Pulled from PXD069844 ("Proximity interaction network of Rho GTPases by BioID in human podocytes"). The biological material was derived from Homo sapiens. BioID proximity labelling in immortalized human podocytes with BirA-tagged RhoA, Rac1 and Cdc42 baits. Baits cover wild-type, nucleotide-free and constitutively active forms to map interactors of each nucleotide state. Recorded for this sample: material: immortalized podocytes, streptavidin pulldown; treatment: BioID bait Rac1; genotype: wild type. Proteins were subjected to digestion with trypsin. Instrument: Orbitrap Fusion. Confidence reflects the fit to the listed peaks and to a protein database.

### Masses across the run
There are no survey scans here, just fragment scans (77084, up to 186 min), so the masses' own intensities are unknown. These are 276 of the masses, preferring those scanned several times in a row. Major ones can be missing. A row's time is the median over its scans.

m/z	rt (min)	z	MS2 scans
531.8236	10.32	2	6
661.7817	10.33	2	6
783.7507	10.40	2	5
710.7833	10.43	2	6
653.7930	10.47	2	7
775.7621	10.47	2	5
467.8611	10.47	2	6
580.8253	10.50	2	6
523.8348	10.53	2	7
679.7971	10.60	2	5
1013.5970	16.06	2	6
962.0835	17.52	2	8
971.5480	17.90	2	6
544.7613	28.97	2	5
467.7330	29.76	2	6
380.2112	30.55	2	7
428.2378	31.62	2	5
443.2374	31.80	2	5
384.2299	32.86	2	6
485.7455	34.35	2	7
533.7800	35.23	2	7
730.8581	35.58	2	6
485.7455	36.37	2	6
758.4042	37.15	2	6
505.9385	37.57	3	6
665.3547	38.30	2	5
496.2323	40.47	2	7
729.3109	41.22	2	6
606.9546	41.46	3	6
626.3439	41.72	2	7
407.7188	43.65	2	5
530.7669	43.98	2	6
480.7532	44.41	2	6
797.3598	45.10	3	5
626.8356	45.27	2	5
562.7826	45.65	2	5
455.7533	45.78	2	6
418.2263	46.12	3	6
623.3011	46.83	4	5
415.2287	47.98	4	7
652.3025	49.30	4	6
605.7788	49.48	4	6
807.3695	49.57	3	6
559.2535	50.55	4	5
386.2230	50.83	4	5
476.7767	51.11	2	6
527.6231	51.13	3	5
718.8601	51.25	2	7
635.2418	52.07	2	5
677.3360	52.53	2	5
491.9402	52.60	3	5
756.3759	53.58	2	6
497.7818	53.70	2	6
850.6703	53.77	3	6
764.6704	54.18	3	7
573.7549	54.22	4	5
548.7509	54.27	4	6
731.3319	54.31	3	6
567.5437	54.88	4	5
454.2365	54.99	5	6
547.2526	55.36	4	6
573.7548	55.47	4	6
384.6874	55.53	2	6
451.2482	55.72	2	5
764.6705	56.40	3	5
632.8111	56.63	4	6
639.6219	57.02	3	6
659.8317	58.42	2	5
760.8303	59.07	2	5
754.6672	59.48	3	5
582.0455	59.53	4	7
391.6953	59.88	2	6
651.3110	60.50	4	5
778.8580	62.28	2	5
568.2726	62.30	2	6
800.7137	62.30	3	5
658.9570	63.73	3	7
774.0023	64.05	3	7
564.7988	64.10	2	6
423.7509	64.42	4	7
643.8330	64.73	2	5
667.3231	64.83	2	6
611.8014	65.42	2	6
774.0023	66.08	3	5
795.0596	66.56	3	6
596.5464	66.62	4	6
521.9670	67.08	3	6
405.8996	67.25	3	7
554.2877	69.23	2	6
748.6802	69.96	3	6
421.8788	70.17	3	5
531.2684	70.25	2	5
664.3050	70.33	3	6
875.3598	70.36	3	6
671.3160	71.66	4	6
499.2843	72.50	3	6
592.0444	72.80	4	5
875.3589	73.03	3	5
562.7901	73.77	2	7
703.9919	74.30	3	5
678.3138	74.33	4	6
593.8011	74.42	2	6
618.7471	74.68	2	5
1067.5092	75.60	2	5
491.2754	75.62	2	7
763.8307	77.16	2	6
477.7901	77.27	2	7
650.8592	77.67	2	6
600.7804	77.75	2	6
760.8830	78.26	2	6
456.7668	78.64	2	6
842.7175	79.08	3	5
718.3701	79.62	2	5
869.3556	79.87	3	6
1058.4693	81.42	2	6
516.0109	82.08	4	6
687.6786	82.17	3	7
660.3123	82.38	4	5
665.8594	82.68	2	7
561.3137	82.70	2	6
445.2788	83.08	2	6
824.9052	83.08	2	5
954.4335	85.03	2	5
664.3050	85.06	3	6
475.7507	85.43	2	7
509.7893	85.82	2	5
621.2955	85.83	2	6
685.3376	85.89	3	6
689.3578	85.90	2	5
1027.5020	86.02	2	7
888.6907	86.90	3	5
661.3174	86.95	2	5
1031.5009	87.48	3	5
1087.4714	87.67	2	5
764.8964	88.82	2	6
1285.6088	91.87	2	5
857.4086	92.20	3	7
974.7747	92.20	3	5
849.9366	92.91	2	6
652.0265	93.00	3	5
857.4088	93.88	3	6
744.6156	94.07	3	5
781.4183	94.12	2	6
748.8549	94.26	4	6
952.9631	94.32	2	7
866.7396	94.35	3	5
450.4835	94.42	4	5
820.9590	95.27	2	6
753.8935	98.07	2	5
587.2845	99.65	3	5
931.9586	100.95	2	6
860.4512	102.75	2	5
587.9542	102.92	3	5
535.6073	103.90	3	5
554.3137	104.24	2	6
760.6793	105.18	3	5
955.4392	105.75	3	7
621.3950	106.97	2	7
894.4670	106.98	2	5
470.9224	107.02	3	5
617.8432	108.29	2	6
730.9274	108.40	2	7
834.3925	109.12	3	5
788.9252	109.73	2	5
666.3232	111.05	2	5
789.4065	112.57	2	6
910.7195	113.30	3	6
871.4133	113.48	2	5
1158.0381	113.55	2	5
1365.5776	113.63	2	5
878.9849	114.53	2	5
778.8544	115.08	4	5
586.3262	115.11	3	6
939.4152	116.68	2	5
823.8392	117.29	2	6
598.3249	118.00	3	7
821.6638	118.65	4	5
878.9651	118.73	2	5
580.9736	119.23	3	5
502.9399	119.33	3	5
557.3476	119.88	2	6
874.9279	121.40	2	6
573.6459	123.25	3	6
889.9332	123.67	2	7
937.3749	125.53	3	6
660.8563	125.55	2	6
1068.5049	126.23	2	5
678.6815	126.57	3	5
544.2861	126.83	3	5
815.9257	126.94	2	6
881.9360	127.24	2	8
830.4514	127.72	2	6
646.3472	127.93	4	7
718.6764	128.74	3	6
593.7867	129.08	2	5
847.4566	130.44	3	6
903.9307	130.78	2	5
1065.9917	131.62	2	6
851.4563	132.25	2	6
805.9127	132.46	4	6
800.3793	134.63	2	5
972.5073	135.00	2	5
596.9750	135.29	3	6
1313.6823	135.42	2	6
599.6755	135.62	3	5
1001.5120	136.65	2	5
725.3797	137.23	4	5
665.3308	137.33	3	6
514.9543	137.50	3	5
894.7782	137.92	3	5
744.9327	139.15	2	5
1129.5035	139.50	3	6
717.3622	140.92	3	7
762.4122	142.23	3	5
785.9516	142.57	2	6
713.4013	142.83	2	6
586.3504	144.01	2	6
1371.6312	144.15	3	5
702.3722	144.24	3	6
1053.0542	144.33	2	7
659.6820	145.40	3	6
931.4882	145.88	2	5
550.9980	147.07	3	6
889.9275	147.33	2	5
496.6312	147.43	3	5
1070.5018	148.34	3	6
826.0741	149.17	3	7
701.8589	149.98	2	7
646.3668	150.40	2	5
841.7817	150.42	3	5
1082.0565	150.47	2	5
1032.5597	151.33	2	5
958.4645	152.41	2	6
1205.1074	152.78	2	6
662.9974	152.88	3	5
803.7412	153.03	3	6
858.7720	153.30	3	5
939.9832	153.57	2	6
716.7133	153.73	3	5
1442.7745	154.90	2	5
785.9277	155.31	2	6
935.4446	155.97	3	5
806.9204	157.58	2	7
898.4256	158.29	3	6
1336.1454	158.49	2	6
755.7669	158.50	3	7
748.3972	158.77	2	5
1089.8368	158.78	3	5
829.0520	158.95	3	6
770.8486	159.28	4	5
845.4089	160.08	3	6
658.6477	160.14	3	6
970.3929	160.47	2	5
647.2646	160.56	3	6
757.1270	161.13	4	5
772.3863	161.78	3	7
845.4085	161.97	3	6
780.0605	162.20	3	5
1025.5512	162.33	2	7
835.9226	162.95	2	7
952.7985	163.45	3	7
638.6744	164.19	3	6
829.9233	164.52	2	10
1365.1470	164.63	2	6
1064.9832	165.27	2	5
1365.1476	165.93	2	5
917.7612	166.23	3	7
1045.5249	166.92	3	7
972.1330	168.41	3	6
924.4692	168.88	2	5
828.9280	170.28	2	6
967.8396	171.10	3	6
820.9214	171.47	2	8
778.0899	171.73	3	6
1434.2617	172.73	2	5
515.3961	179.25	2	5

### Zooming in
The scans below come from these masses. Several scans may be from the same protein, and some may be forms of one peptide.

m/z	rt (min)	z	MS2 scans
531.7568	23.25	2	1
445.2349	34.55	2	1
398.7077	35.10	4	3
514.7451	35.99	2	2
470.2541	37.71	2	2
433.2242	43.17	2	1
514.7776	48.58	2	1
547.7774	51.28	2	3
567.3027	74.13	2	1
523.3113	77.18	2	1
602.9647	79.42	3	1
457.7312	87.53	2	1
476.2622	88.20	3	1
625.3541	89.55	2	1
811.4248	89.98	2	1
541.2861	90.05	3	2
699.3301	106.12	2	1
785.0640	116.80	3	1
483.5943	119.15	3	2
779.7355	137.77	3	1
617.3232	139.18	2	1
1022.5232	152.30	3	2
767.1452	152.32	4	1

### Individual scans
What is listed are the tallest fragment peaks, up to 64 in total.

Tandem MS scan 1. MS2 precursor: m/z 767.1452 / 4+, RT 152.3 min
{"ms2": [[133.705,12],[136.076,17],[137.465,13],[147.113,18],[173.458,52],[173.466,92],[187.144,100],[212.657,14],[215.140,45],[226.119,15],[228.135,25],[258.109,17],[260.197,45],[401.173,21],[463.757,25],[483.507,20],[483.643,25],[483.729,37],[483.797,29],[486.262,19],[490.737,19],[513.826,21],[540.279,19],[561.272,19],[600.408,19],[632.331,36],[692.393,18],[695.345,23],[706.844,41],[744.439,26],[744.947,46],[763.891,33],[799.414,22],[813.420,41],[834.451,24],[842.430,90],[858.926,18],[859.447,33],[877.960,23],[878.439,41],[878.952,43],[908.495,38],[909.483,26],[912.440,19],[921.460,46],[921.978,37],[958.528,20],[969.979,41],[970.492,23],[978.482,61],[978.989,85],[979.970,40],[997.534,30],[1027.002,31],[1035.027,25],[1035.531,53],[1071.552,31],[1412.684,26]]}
Ranked matches:
1. TIQENLNLALNSASAIGC(+58.01)HVVNIGAEDLK [fairly confident, 90%]
Protein: Plastin-2 (LCP1, P13796)
Annotated peaks: 147.113 y1; 260.197 y2; 632.331 y6; 859.447 y8; 958.528 y9; 1412.684 y13; 706.844 y13 2+; 842.430 y16 2+; 921.460 y18 2+; 978.482 y19 2+; 1035.027 y20 2+; 215.140 b2; 813.420 b7; 997.534 b9; 486.262 y4-H2O; 912.440 y18-H2O 2+; 969.979 y19-NH3 2+; 908.495 b8-H2O; 909.483 b8-NH3; 187.144 a2; 228.135 internal NL; 258.109 internal QE; 978.989 y19 2+ isotope; 1035.531 y20 2+ isotope

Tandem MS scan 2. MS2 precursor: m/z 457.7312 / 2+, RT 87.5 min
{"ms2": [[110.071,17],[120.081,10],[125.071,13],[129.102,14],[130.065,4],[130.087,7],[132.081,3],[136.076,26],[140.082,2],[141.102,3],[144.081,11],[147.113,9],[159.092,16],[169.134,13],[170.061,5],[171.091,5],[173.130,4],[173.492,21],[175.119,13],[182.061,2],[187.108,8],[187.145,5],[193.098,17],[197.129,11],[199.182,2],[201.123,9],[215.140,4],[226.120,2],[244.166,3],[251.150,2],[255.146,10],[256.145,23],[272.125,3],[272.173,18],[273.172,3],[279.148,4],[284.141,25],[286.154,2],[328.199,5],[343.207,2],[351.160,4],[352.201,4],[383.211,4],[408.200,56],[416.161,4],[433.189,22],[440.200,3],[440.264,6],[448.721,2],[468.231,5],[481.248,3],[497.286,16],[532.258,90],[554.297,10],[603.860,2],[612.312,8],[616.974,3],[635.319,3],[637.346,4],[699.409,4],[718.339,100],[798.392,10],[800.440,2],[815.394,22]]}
Ranked matches:
1. VPWVC(+58.01)PR [confident, 99%]
Protein: Serine/threonine-protein phosphatase 1 regulatory subunit 10 (PPP1R10, Q96QC0)
Annotated peaks: 175.119 y1; 272.173 y2; 433.189 y3; 532.258 y4; 718.339 y5; 815.394 y6; 408.200 y6 2+; 197.129 b2; 383.211 b3; 255.146 y2-NH3; 416.161 y3-NH3; 351.160 y5-NH3 2+; 169.134 a2; 256.145 internal PW-CO; 284.141 internal PW; 159.092 imm. W

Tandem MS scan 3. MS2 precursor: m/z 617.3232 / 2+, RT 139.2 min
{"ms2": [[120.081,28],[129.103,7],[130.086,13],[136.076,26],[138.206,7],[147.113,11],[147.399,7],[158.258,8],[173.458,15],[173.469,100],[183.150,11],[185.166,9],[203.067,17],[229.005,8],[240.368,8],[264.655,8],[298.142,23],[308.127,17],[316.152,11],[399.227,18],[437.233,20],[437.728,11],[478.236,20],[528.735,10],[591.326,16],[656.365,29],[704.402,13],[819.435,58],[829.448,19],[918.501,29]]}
Ranked matches:
1. DSLVDIIGIC(+58.01)K [confident, 99%]
Protein: Replication protein A 70 kDa DNA-binding subunit (RPA1, P27694)
Annotated peaks: 147.113 y1; 308.127 y2; 478.236 y4; 591.326 y5; 704.402 y6; 819.435 y7; 918.501 y8; 203.067 b2; 316.152 b3; 129.103 y1-H2O; 130.086 y1-NH3; 298.142 b3-H2O; 399.227 internal DIIG

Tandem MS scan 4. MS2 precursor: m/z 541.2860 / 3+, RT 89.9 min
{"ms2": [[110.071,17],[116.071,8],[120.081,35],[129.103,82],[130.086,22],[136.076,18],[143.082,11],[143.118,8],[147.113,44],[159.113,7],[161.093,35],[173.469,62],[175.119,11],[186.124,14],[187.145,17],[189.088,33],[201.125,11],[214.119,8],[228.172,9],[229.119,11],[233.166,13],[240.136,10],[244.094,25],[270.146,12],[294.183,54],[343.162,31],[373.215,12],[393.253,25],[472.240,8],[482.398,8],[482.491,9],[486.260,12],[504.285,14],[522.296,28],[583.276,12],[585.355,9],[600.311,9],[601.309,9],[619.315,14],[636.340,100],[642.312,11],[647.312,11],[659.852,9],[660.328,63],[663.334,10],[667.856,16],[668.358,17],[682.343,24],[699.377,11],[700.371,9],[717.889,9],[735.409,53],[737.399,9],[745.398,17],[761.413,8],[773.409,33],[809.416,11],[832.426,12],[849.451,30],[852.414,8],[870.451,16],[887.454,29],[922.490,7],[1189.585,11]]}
Ranked matches:
1. TSVKEDLNVNEVFK [confident, 99%]
Protein: Ras-related protein Rab-23 (RAB23, Q9ULC3)
Annotated peaks: 147.113 y1; 294.183 y2; 393.253 y3; 522.296 y4; 636.340 y5; 735.409 y6; 849.451 y7; 667.856 y11 2+; 189.088 b2; 660.328 b6; 773.409 b7; 887.454 b8; 129.103 y1-H2O; 130.086 y1-NH3; 504.285 y4-H2O; 619.315 y5-NH3; 832.426 y7-NH3; 1189.585 y10-NH3; 270.146 b3-H2O; 642.312 b6-H2O; 161.093 a2; 186.124 internal NV-CO; 201.125 internal DL-CO; 214.119 internal NV; 228.172 internal VK; 229.119 internal DL; 244.094 internal NE; 343.162 internal DLN; 472.240 internal VKED; 486.260 internal KEDL; 120.081 imm. F; 668.358 y11 2+ isotope

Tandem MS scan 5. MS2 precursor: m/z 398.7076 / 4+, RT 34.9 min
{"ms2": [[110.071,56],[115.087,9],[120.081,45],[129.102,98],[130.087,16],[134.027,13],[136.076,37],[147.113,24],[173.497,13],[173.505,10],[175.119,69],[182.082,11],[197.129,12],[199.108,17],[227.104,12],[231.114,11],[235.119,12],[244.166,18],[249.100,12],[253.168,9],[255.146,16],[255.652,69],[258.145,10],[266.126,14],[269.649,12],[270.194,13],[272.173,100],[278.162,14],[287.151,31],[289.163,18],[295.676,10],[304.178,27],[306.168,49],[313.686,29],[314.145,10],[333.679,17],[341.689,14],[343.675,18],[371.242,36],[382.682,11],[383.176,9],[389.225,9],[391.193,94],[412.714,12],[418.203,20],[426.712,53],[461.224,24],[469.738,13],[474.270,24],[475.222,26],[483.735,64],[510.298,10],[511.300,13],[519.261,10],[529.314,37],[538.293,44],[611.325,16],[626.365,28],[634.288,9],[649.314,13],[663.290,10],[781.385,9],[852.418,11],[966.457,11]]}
Ranked matches:
1. FRPHQDANPEKPR [confident, 99%]
Protein: Cell surface hyaluronidase CEMIP2 (CEMIP2, Q9UHN6)
Annotated peaks: 175.119 y1; 272.173 y2; 529.314 y4; 626.365 y5; 313.686 y5 2+; 304.178 b2; 538.293 b4; 269.649 b4 2+; 333.679 b5 2+; 781.385 b6; 391.193 b6 2+; 852.418 b7; 426.712 b7 2+; 966.457 b8; 483.735 b8 2+; 255.146 y2-NH3; 511.300 y4-H2O; 519.261 y9-NH3 2+; 287.151 b2-NH3; 382.682 b6-NH3 2+; 418.203 b7-NH3 2+; 475.222 b8-NH3 2+; 510.298 a4; 199.108 internal PE-CO; 227.104 internal PE; 235.119 internal PH; 258.145 internal EK; 266.126 internal HQ; 663.290 internal PHQDAN; 110.071 imm. H; 120.081 imm. F

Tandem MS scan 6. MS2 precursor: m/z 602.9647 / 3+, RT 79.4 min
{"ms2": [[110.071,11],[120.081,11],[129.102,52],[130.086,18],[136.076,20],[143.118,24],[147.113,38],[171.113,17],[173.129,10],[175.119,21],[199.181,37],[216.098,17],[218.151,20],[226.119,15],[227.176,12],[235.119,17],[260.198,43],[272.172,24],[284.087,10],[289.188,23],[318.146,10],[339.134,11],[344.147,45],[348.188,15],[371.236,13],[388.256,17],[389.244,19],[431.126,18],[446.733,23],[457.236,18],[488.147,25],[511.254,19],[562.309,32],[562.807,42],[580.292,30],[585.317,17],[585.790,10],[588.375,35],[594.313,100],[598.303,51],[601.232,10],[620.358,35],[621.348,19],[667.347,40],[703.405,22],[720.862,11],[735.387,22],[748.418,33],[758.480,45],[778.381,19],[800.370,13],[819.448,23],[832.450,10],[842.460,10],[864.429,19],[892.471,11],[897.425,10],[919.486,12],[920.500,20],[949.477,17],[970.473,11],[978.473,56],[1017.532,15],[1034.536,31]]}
Ranked matches:
1. HPYTVPYGPQGVYSNK [confident, 99%]
Protein: Tyrosine-protein phosphatase non-receptor type 14 (PTPN14, Q15678)
Annotated peaks: 147.113 y1; 348.188 y3; 511.254 y4; 667.347 y6; 446.733 y8 2+; 949.477 y9; 235.119 b2; 598.303 b5; 129.102 y1-H2O; 130.086 y1-NH3; 778.381 y7-NH3; 580.292 b5-H2O; 897.425 b8-H2O; 318.146 internal PYG; 110.071 imm. H; 136.076 imm. Y

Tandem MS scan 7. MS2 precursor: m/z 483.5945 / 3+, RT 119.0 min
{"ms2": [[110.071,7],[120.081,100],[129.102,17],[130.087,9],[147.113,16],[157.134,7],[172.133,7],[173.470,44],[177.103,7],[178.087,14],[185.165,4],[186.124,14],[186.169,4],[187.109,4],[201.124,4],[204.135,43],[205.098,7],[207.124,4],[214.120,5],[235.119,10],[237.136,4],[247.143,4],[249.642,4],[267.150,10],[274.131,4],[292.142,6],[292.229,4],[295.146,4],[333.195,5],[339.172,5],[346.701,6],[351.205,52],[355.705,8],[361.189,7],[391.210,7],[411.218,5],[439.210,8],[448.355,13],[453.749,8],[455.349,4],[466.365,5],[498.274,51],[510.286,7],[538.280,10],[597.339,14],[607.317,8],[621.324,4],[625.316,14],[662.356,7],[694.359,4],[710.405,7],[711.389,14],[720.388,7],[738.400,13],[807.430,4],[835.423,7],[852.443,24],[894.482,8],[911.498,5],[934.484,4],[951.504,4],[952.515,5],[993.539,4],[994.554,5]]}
Ranked matches:
1. FGPHVSLNVFFGK [confident, 99%]
Protein: Cell surface hyaluronidase CEMIP2 (CEMIP2, Q9UHN6)
Annotated peaks: 147.113 y1; 204.135 y2; 351.205 y3; 498.274 y4; 249.642 y4 2+; 597.339 y5; 711.389 y6; 911.498 y8; 205.098 b2; 439.210 b4; 538.280 b5; 625.316 b6; 738.400 b7; 852.443 b8; 951.504 b9; 129.102 y1-H2O; 130.087 y1-NH3; 186.124 y2-H2O; 187.109 y2-NH3; 333.195 y3-H2O; 694.359 y6-NH3; 807.430 y7-NH3; 894.482 y8-NH3; 993.539 y9-NH3; 720.388 b7-H2O; 835.423 b8-NH3; 934.484 b9-NH3; 177.103 a2; 411.218 a4; 510.286 a5; 710.405 a7; 201.124 internal SL; 207.124 internal PH-CO; 214.120 internal NV; 235.119 internal PH; 237.136 internal HV; 247.143 internal VF; 267.150 internal FF-CO; 292.142 internal GPH; 295.146 internal FF; 361.189 internal NVF; 391.210 internal GPHV; 110.071 imm. H; 120.081 imm. F; 952.515 b9 isotope

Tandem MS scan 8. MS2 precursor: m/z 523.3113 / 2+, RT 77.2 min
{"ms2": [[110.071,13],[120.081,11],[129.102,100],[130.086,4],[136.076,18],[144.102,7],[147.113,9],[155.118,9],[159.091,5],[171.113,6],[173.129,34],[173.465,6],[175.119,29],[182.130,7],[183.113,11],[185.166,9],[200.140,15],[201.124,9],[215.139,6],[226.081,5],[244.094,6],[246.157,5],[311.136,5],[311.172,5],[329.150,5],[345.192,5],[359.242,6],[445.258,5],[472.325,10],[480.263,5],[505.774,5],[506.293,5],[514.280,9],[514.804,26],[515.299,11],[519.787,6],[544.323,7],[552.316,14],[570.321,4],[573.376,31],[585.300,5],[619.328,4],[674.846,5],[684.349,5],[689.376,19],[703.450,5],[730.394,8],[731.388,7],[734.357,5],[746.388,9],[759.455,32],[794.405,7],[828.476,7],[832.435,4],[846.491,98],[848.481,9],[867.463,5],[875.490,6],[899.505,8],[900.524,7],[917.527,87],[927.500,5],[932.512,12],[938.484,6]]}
Ranked matches:
1. KASWTLLAR [confident, 99%]
Protein: Cell surface hyaluronidase CEMIP2 (CEMIP2, Q9UHN6)
Annotated peaks: 175.119 y1; 246.157 y2; 359.242 y3; 472.325 y4; 573.376 y5; 759.455 y6; 846.491 y7; 917.527 y8; 200.140 b2; 828.476 y7-H2O; 899.505 y8-H2O; 182.130 b2-H2O; 183.113 b2-NH3; 514.804 prec-NH3 2+; 215.139 internal TL; 159.091 imm. W

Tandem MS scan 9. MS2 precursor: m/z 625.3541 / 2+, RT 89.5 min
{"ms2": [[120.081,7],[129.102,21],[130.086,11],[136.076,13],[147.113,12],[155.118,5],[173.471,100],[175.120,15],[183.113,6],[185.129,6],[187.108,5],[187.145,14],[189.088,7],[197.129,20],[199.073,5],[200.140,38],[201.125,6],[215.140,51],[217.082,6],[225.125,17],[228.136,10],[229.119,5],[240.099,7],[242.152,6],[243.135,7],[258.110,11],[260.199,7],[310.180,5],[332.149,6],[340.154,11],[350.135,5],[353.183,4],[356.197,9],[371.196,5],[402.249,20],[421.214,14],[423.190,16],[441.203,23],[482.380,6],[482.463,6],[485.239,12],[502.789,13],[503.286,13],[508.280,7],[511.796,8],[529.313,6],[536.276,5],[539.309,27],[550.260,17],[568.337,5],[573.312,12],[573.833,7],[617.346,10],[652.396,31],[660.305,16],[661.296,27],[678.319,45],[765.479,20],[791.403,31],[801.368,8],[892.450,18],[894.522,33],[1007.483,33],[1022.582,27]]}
Ranked matches:
1. NLQEILHGAVR [confident, 99%]
Protein: Epidermal growth factor receptor (EGFR, P00533)
Annotated peaks: 175.120 y1; 402.249 y4; 539.309 y5; 652.396 y6; 765.479 y7; 894.522 y8; 1022.582 y9; 511.796 y9 2+; 568.337 y10 2+; 228.136 b2; 356.197 b3; 485.239 b4; 502.789 y9-H2O 2+; 503.286 y9-NH3 2+; 200.140 a2; 353.183 internal LQE-H2O; 371.196 internal LQE
Looks chimeric with: ELDTIQEC(+58.01)IK (2+), giving 147.113 y1; 243.135 b2; 260.199 y2; 421.214 y3; 550.260 y4; 678.319 y5; 791.403 y6; 892.450 y7; 1007.483 y8

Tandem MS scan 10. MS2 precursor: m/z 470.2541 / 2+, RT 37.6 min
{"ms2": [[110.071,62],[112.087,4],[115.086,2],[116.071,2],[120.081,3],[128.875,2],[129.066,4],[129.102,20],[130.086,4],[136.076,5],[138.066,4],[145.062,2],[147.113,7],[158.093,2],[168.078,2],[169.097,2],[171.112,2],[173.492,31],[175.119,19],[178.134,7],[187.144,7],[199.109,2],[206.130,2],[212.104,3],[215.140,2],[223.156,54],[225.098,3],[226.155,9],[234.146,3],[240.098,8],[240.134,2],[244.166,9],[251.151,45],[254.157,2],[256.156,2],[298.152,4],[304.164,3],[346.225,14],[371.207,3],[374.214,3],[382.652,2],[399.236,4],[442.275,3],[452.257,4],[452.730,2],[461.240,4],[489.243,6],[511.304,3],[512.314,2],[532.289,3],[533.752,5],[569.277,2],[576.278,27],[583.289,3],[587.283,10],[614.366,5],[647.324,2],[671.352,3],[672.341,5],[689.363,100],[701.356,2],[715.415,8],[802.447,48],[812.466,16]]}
Ranked matches:
1. HLLSGQER [confident, 99%]
Protein: Tyrosine-protein phosphatase non-receptor type 14 (PTPN14, Q15678)
Annotated peaks: 175.119 y1; 304.164 y2; 489.243 y4; 576.278 y5; 689.363 y6; 802.447 y7; 251.151 b2; 158.093 y1-NH3; 671.352 y6-H2O; 672.341 y6-NH3; 346.225 b3-H2O; 223.156 a2; 145.062 internal SG; 110.071 imm. H; 112.087 imm. R-NH3

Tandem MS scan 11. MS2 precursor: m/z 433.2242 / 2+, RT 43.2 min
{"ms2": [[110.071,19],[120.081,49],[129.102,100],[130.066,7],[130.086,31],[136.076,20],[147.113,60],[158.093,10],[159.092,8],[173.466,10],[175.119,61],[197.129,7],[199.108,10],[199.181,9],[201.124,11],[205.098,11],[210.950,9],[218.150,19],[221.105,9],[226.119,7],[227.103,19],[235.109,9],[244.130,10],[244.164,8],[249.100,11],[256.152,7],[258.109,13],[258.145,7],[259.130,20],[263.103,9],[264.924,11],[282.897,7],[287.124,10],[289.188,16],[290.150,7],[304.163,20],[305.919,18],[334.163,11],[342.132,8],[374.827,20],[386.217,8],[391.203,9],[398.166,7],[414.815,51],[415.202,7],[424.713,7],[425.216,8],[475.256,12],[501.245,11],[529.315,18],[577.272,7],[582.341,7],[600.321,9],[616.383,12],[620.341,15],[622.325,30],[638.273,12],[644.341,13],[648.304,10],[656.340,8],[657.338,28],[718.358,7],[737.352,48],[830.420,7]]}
Ranked matches:
1. KDFGEAAK [confident, 99%]
Protein: Serine/threonine-protein phosphatase 1 regulatory subunit 10 (PPP1R10, Q96QC0)
Annotated peaks: 147.113 y1; 218.150 y2; 289.188 y3; 475.256 y5; 622.325 y6; 737.352 y7; 244.130 b2; 391.203 b3; 577.272 b5; 648.304 b6; 129.102 y1-H2O; 130.086 y1-NH3; 201.124 y2-NH3; 226.119 b2-H2O; 227.103 b2-NH3; 424.713 prec-NH3 2+; 258.109 internal GEA; 120.081 imm. F; 425.216 prec-NH3 2+ isotope

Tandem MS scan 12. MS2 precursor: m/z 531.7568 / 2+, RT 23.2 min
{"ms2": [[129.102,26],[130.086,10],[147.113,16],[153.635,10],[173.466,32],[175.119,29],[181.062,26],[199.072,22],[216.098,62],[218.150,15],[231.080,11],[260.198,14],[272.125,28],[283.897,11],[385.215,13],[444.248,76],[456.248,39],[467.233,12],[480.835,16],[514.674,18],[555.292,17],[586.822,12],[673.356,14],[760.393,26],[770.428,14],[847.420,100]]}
Ranked matches:
1. SQSSTQPAEK [confident, 99%]
Protein: Serine/threonine-protein phosphatase 1 regulatory subunit 10 (PPP1R10, Q96QC0)
Annotated peaks: 147.113 y1; 444.248 y4; 673.356 y6; 760.393 y7; 847.420 y8; 216.098 b2; 129.102 y1-H2O; 130.086 y1-NH3; 199.072 b2-NH3

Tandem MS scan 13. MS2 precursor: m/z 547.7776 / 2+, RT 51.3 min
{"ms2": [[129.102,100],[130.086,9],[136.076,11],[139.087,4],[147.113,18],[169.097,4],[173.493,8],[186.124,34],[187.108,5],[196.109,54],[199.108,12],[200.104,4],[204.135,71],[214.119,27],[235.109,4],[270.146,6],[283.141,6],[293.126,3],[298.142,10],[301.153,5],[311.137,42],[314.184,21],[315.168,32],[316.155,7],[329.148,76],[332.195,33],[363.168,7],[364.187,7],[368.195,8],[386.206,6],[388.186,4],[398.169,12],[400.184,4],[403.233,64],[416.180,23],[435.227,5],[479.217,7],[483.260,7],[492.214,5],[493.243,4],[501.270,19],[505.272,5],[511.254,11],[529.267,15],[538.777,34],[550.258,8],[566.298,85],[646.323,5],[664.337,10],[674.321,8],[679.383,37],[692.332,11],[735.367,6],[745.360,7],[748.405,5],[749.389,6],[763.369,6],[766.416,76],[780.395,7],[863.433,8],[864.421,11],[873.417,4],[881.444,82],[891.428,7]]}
Ranked matches:
1. KDVDAYAANK [doubtful, 35%]
2. KDVDAAYANK [doubtful, 35%]
Two adjacent residues could be the other way round.
Annotated peaks (top candidate): 147.113 y1; 332.195 y3; 403.233 y4; 566.298 y5; 529.267 b5; 692.332 b6; 763.369 b7; 129.102 y1-H2O; 130.086 y1-NH3; 314.184 y3-H2O; 315.168 y3-NH3; 386.206 y4-NH3; 511.254 b5-H2O; 674.321 b6-H2O; 745.360 b7-H2O; 501.270 a5; 664.337 a6; 538.777 prec-H2O 2+; 136.076 imm. Y

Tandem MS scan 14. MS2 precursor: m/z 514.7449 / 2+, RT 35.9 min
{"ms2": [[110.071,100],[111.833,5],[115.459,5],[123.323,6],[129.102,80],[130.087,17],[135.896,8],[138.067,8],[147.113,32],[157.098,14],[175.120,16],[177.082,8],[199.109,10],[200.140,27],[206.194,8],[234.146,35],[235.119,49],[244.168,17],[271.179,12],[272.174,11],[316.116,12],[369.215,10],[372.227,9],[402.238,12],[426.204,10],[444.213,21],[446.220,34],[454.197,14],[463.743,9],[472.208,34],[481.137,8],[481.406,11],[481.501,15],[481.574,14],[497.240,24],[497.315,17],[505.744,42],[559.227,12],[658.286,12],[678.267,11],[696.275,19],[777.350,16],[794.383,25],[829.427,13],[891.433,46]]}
Ranked matches:
1. HPSC(+58.01)VNVSK [confident, 99%]
Protein: Cell surface hyaluronidase CEMIP2 (CEMIP2, Q9UHN6)
Annotated peaks: 147.113 y1; 234.146 y2; 794.383 y7; 891.433 y8; 446.220 y8 2+; 235.119 b2; 696.275 b6; 129.102 y1-H2O; 130.087 y1-NH3; 678.267 b6-H2O; 777.350 b7-H2O; 505.744 prec-H2O 2+; 658.286 internal PSC(+58.01)VNV; 110.071 imm. H

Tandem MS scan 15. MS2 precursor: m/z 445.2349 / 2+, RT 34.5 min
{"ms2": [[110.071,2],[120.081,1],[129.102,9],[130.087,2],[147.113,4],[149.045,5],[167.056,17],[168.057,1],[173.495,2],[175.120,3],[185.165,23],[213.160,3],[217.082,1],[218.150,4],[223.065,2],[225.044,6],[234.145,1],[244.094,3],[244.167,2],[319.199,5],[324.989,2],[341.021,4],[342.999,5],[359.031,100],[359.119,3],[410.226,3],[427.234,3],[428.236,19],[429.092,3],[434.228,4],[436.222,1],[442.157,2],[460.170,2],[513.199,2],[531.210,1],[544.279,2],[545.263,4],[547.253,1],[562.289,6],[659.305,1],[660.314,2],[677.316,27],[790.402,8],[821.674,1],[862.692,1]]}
Ranked matches:
1. VIDQDTAK [confident, 99%]
Protein: Cell surface hyaluronidase CEMIP2 (CEMIP2, Q9UHN6)
Annotated peaks: 147.113 y1; 218.150 y2; 319.199 y3; 434.228 y4; 562.289 y5; 677.316 y6; 790.402 y7; 213.160 b2; 129.102 y1-H2O; 130.087 y1-NH3; 544.279 y5-H2O; 545.263 y5-NH3; 659.305 y6-H2O; 185.165 a2; 359.119 internal DQD; 460.170 internal DQDT

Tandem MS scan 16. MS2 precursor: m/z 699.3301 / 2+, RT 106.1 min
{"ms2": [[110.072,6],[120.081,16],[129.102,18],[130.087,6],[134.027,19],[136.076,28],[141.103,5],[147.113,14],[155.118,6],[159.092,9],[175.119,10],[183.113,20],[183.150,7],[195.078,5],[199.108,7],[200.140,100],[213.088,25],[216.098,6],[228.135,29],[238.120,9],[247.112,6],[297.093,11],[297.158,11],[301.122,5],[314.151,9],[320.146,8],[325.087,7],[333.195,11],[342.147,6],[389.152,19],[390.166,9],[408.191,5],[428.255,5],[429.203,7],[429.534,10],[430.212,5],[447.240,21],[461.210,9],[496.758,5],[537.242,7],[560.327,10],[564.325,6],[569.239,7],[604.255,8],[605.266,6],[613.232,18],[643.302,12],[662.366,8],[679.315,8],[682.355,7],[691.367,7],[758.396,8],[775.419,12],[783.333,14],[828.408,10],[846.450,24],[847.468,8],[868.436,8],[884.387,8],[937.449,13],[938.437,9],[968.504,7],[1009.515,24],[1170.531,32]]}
Ranked matches:
1. NLC(+58.01)YANTINWK [confident, 99%]
Protein: Epidermal growth factor receptor (EGFR, P00533)
Annotated peaks: 147.113 y1; 333.195 y2; 447.240 y3; 560.327 y4; 775.419 y6; 846.450 y7; 1009.515 y8; 1170.531 y9; 228.135 b2; 389.152 b3; 129.102 y1-H2O; 130.087 y1-NH3; 430.212 y3-NH3; 758.396 y6-NH3; 200.140 a2; 216.098 internal NT; 297.093 internal C(+58.01)Y-CO; 325.087 internal C(+58.01)Y; 136.076 imm. Y; 159.092 imm. W

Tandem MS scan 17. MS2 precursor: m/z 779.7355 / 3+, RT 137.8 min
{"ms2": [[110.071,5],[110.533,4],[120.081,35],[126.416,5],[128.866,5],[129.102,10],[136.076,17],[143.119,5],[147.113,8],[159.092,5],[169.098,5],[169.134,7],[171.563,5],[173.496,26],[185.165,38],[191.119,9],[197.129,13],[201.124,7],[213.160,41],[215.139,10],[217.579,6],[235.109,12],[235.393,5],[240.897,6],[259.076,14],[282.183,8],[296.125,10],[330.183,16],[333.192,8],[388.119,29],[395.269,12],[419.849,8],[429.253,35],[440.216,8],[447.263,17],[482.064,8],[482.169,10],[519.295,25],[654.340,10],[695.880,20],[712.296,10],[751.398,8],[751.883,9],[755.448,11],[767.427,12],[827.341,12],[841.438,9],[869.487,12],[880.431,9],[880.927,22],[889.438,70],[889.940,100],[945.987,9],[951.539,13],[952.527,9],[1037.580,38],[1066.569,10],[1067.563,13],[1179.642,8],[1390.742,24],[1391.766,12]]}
Ranked matches:
1. VIFSIPC(+58.01)EPNLDALIQNQHK [confident, 99%]
Protein: 5'-3' exoribonuclease 1 (XRN1, Q8IZH2)
Annotated peaks: 147.113 y1; 654.340 y5; 767.427 y6; 951.539 y8; 1066.569 y9; 1179.642 y10; 1390.742 y12; 695.880 y12 2+; 889.438 y15 2+; 945.987 y16 2+; 213.160 b2; 447.263 b4; 129.102 y1-H2O; 751.398 y13-H2O 2+; 751.883 y13-NH3 2+; 880.431 y15-H2O 2+; 880.927 y15-NH3 2+; 429.253 b4-H2O; 185.165 a2; 201.124 internal SI; 235.109 internal FS; 259.076 internal PC(+58.01); 388.119 internal PC(+58.01)E; 440.216 internal PNLD; 712.296 internal PC(+58.01)EPNL; 110.071 imm. H; 120.081 imm. F; 889.940 y15 2+ isotope

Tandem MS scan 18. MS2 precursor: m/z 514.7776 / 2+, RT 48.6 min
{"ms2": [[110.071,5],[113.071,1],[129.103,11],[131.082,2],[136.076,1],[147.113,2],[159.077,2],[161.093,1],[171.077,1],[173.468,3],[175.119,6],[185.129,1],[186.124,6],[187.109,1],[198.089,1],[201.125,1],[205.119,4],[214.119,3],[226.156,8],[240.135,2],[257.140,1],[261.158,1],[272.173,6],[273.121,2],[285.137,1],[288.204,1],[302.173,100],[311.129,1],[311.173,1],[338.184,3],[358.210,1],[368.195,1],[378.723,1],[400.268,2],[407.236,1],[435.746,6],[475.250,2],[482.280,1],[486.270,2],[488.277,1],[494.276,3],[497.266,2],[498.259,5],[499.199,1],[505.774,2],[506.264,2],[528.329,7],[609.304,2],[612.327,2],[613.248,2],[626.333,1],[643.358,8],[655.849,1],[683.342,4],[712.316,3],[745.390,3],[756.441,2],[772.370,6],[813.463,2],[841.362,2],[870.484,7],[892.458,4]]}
Ranked matches:
1. GTGGIDQKPR [confident, 99%]
Protein: Cell surface hyaluronidase CEMIP2 (CEMIP2, Q9UHN6)
Annotated peaks: 175.119 y1; 272.173 y2; 400.268 y3; 528.329 y4; 643.358 y5; 756.441 y6; 378.723 y6 2+; 813.463 y7; 407.236 y7 2+; 870.484 y8; 435.746 y8 2+; 486.270 y9 2+; 159.077 b2; 273.121 b4; 626.333 y5-NH3; 198.089 b3-H2O; 368.195 b5-H2O; 131.082 a2; 505.774 prec-H2O 2+; 506.264 prec-NH3 2+

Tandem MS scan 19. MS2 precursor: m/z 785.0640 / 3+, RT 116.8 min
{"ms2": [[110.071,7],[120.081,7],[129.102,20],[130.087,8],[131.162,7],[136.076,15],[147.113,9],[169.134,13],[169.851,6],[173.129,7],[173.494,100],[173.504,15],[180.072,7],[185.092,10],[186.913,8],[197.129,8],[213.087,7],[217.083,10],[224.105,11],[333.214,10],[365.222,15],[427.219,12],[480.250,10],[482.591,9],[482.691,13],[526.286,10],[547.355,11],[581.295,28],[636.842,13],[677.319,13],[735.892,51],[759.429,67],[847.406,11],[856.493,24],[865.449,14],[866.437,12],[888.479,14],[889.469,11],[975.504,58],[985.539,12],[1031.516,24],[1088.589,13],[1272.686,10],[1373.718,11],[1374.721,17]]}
Ranked matches:
1. TDPPAVN(+0.98)GASLGPSISEPDLTSVK [fairly confident, 90%]
Protein: Tyrosine-protein phosphatase non-receptor type 14 (PTPN14, Q15678)
Annotated peaks: 147.113 y1; 333.214 y3; 547.355 y5; 759.429 y7; 888.479 y8; 975.504 y9; 1088.589 y10; 1272.686 y12; 636.842 y12 2+; 217.083 b2; 581.295 b6; 129.102 y1-H2O; 130.087 y1-NH3; 365.222 internal PPAV; 427.219 internal ISEP; 480.250 internal PPAVN(+0.98)

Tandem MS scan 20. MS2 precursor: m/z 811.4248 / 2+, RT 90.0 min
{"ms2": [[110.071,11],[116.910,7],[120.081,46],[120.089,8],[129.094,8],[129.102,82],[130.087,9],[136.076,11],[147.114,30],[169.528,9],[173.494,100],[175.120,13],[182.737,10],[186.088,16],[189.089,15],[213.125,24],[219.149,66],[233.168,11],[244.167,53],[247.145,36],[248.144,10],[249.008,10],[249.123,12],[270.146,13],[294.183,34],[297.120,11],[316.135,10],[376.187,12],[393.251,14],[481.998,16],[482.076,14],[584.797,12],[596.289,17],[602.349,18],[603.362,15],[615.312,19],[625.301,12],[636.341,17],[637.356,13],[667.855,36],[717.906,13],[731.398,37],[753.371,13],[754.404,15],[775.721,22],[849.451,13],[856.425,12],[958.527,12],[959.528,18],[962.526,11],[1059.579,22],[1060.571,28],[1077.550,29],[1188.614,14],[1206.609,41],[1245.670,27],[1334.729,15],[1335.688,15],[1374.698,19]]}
Same neutral mass as scan 4, at another charge and at about the same time. The peaks in common include scan 4's b2, y1, y2, y3, y5, y7 and y11 2+.
Ranked matches:
1. TSVKEDLNVNEVFK [confident, 99%]
Protein: Ras-related protein Rab-23 (RAB23, Q9ULC3)
Annotated peaks: 147.114 y1; 294.183 y2; 393.251 y3; 636.341 y5; 849.451 y7; 962.526 y8; 1077.550 y9; 1206.609 y10; 667.855 y11 2+; 189.089 b2; 615.312 b11 2+; 129.102 y1-H2O; 130.087 y1-NH3; 270.146 b3-H2O; 120.081 imm. F
Looks chimeric with: VFEGQTNIETSGLPK (2+), giving 244.167 y2; 247.145 b2; 376.187 b3; 731.398 y7; 958.527 y9; 1059.579 y10

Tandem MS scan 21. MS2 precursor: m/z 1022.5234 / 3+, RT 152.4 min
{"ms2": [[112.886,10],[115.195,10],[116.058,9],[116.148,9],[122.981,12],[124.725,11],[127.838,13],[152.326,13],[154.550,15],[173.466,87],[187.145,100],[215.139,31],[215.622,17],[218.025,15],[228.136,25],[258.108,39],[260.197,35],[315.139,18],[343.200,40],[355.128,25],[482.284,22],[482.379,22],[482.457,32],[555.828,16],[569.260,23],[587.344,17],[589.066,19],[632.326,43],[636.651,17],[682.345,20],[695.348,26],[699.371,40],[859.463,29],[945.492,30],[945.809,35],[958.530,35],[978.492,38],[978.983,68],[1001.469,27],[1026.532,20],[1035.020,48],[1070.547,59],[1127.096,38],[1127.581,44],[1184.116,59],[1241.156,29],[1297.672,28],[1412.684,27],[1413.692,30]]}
Same neutral mass as scan 1, at another charge and at about the same time. Recurring here: that scan's b2, y2, y6, y8, y9, y13, y19 2+ and y20 2+.
Ranked matches:
1. TIQENLNLALNSASAIGC(+58.01)HVVNIGAEDLK [fairly confident, 90%]
Protein: Plastin-2 (LCP1, P13796)
Annotated peaks: 260.197 y2; 632.326 y6; 859.463 y8; 958.530 y9; 1412.684 y13; 978.492 y19 2+; 1035.020 y20 2+; 1070.547 y21 2+; 1127.096 y22 2+; 1184.116 y23 2+; 1297.672 y25 2+; 215.139 b2; 343.200 b3; 699.371 b6; 1026.532 y20-NH3 2+; 569.260 b5-NH3; 682.345 b6-NH3; 187.145 a2; 228.136 internal NL; 258.108 internal QE; 1413.692 y13 isotope

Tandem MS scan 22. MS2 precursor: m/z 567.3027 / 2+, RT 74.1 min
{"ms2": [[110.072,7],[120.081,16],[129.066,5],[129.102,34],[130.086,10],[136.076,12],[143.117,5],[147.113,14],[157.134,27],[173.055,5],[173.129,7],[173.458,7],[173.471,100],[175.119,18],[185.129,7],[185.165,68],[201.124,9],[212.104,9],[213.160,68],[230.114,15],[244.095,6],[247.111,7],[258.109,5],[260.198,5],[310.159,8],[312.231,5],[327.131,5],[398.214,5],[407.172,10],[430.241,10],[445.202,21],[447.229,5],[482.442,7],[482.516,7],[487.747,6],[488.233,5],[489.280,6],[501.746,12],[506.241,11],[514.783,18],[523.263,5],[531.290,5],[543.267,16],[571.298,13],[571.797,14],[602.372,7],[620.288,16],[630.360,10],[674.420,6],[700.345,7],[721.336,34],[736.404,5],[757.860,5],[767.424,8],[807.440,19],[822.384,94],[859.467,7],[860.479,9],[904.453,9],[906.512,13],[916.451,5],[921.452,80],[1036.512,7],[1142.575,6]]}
Ranked matches:
1. VLVTTNVC(+58.01)AR [confident, 99%]
Protein: ATP-dependent RNA helicase DDX19A (DDX19A, Q9NUU7) (or a close relative)
Annotated peaks: 175.119 y1; 407.172 y3; 506.241 y4; 620.288 y5; 721.336 y6; 822.384 y7; 921.452 y8; 213.160 b2; 312.231 b3; 488.233 y4-H2O; 185.165 a2; 173.129 internal VT-CO; 201.124 internal VT

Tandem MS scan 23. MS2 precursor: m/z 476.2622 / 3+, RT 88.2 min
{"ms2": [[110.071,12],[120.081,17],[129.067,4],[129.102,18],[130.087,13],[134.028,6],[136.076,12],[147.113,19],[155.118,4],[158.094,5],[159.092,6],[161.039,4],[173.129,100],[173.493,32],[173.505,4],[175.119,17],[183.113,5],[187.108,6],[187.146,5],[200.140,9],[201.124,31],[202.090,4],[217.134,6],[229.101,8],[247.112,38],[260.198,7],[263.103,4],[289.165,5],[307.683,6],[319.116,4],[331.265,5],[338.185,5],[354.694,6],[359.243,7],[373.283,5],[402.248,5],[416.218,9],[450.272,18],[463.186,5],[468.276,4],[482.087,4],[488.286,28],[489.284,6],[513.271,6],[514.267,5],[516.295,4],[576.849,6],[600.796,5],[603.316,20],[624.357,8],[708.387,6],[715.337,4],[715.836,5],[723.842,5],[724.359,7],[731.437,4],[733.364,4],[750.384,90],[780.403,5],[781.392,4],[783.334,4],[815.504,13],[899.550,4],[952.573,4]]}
Ranked matches:
1. C(+58.01)ITVHGTNGLLIK [confident, 99%]
Protein: Cell surface hyaluronidase CEMIP2 (CEMIP2, Q9UHN6)
Annotated peaks: 147.113 y1; 260.198 y2; 373.283 y3; 187.146 y3 2+; 815.504 y8; 952.573 y9; 576.849 y11 2+; 129.102 y1-H2O; 130.087 y1-NH3; 468.276 y9-NH3 2+; 134.028 a1; 247.112 a2; 110.071 imm. H
Looks chimeric with: TVFDEAIR (2+), giving 175.119 y1; 201.124 b2; 359.243 y3; 488.286 y4; 603.316 y5; 750.384 y6

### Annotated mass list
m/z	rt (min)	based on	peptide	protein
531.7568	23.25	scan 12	SQSSTQPAEK	PPP1R10
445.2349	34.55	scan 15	VIDQDTAK	CEMIP2
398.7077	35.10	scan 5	FRPHQDANPEKPR	CEMIP2
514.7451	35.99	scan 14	HPSC(+58.01)VNVSK	CEMIP2
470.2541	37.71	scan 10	HLLSGQER	PTPN14
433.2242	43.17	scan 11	KDFGEAAK	PPP1R10
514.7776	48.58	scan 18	GTGGIDQKPR	CEMIP2
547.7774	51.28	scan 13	KDVDAYAANK (only a guess)	-
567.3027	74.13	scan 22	VLVTTNVC(+58.01)AR	DDX19A (or a close relative)
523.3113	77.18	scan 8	KASWTLLAR	CEMIP2
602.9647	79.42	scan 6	HPYTVPYGPQGVYSNK	PTPN14
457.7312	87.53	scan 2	VPWVC(+58.01)PR	PPP1R10
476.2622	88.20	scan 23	C(+58.01)ITVHGTNGLLIK	CEMIP2
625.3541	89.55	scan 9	NLQEILHGAVR	EGFR
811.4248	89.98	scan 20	TSVKEDLNVNEVFK	RAB23
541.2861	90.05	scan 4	TSVKEDLNVNEVFK	RAB23
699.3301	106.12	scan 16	NLC(+58.01)YANTINWK	EGFR
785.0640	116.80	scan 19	TDPPAVN(+0.98)GASLGPSISEPDLTSVK	PTPN14
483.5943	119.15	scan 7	FGPHVSLNVFFGK	CEMIP2
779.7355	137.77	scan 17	VIFSIPC(+58.01)EPNLDALIQNQHK	XRN1
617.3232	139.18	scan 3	DSLVDIIGIC(+58.01)K	RPA1
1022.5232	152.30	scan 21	TIQENLNLALNSASAIGC(+58.01)HVVNIGAEDLK	LCP1
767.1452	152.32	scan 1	TIQENLNLALNSASAIGC(+58.01)HVVNIGAEDLK	LCP1

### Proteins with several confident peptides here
- Scans 2, 11 and 12: 3 peptides of Serine/threonine-protein phosphatase 1 regulatory subunit 10 (PPP1R10, Q96QC0). These scans cover residues 146-155, 427-434 and 459-465 of its 940 residues.
- Scans 5, 7, 8, 14, 15, 18 and 23: 7 peptides of Cell surface hyaluronidase CEMIP2 (CEMIP2, Q9UHN6). These scans cover residues 237-245, 271-278, 581-593, 757-769, 849-858, 920-932 and 975-983 of its 1383 residues.
- Scans 6, 10 and 19: 3 peptides of Tyrosine-protein phosphatase non-receptor type 14 (PTPN14, Q15678). These scans cover residues 494-509, 794-817 and 1060-1067 of its 1187 residues.
- Scans 9 and 16: 2 peptides of Epidermal growth factor receptor (EGFR, P00533). These scans cover residues 139-149 and 468-478 of its 1210 residues.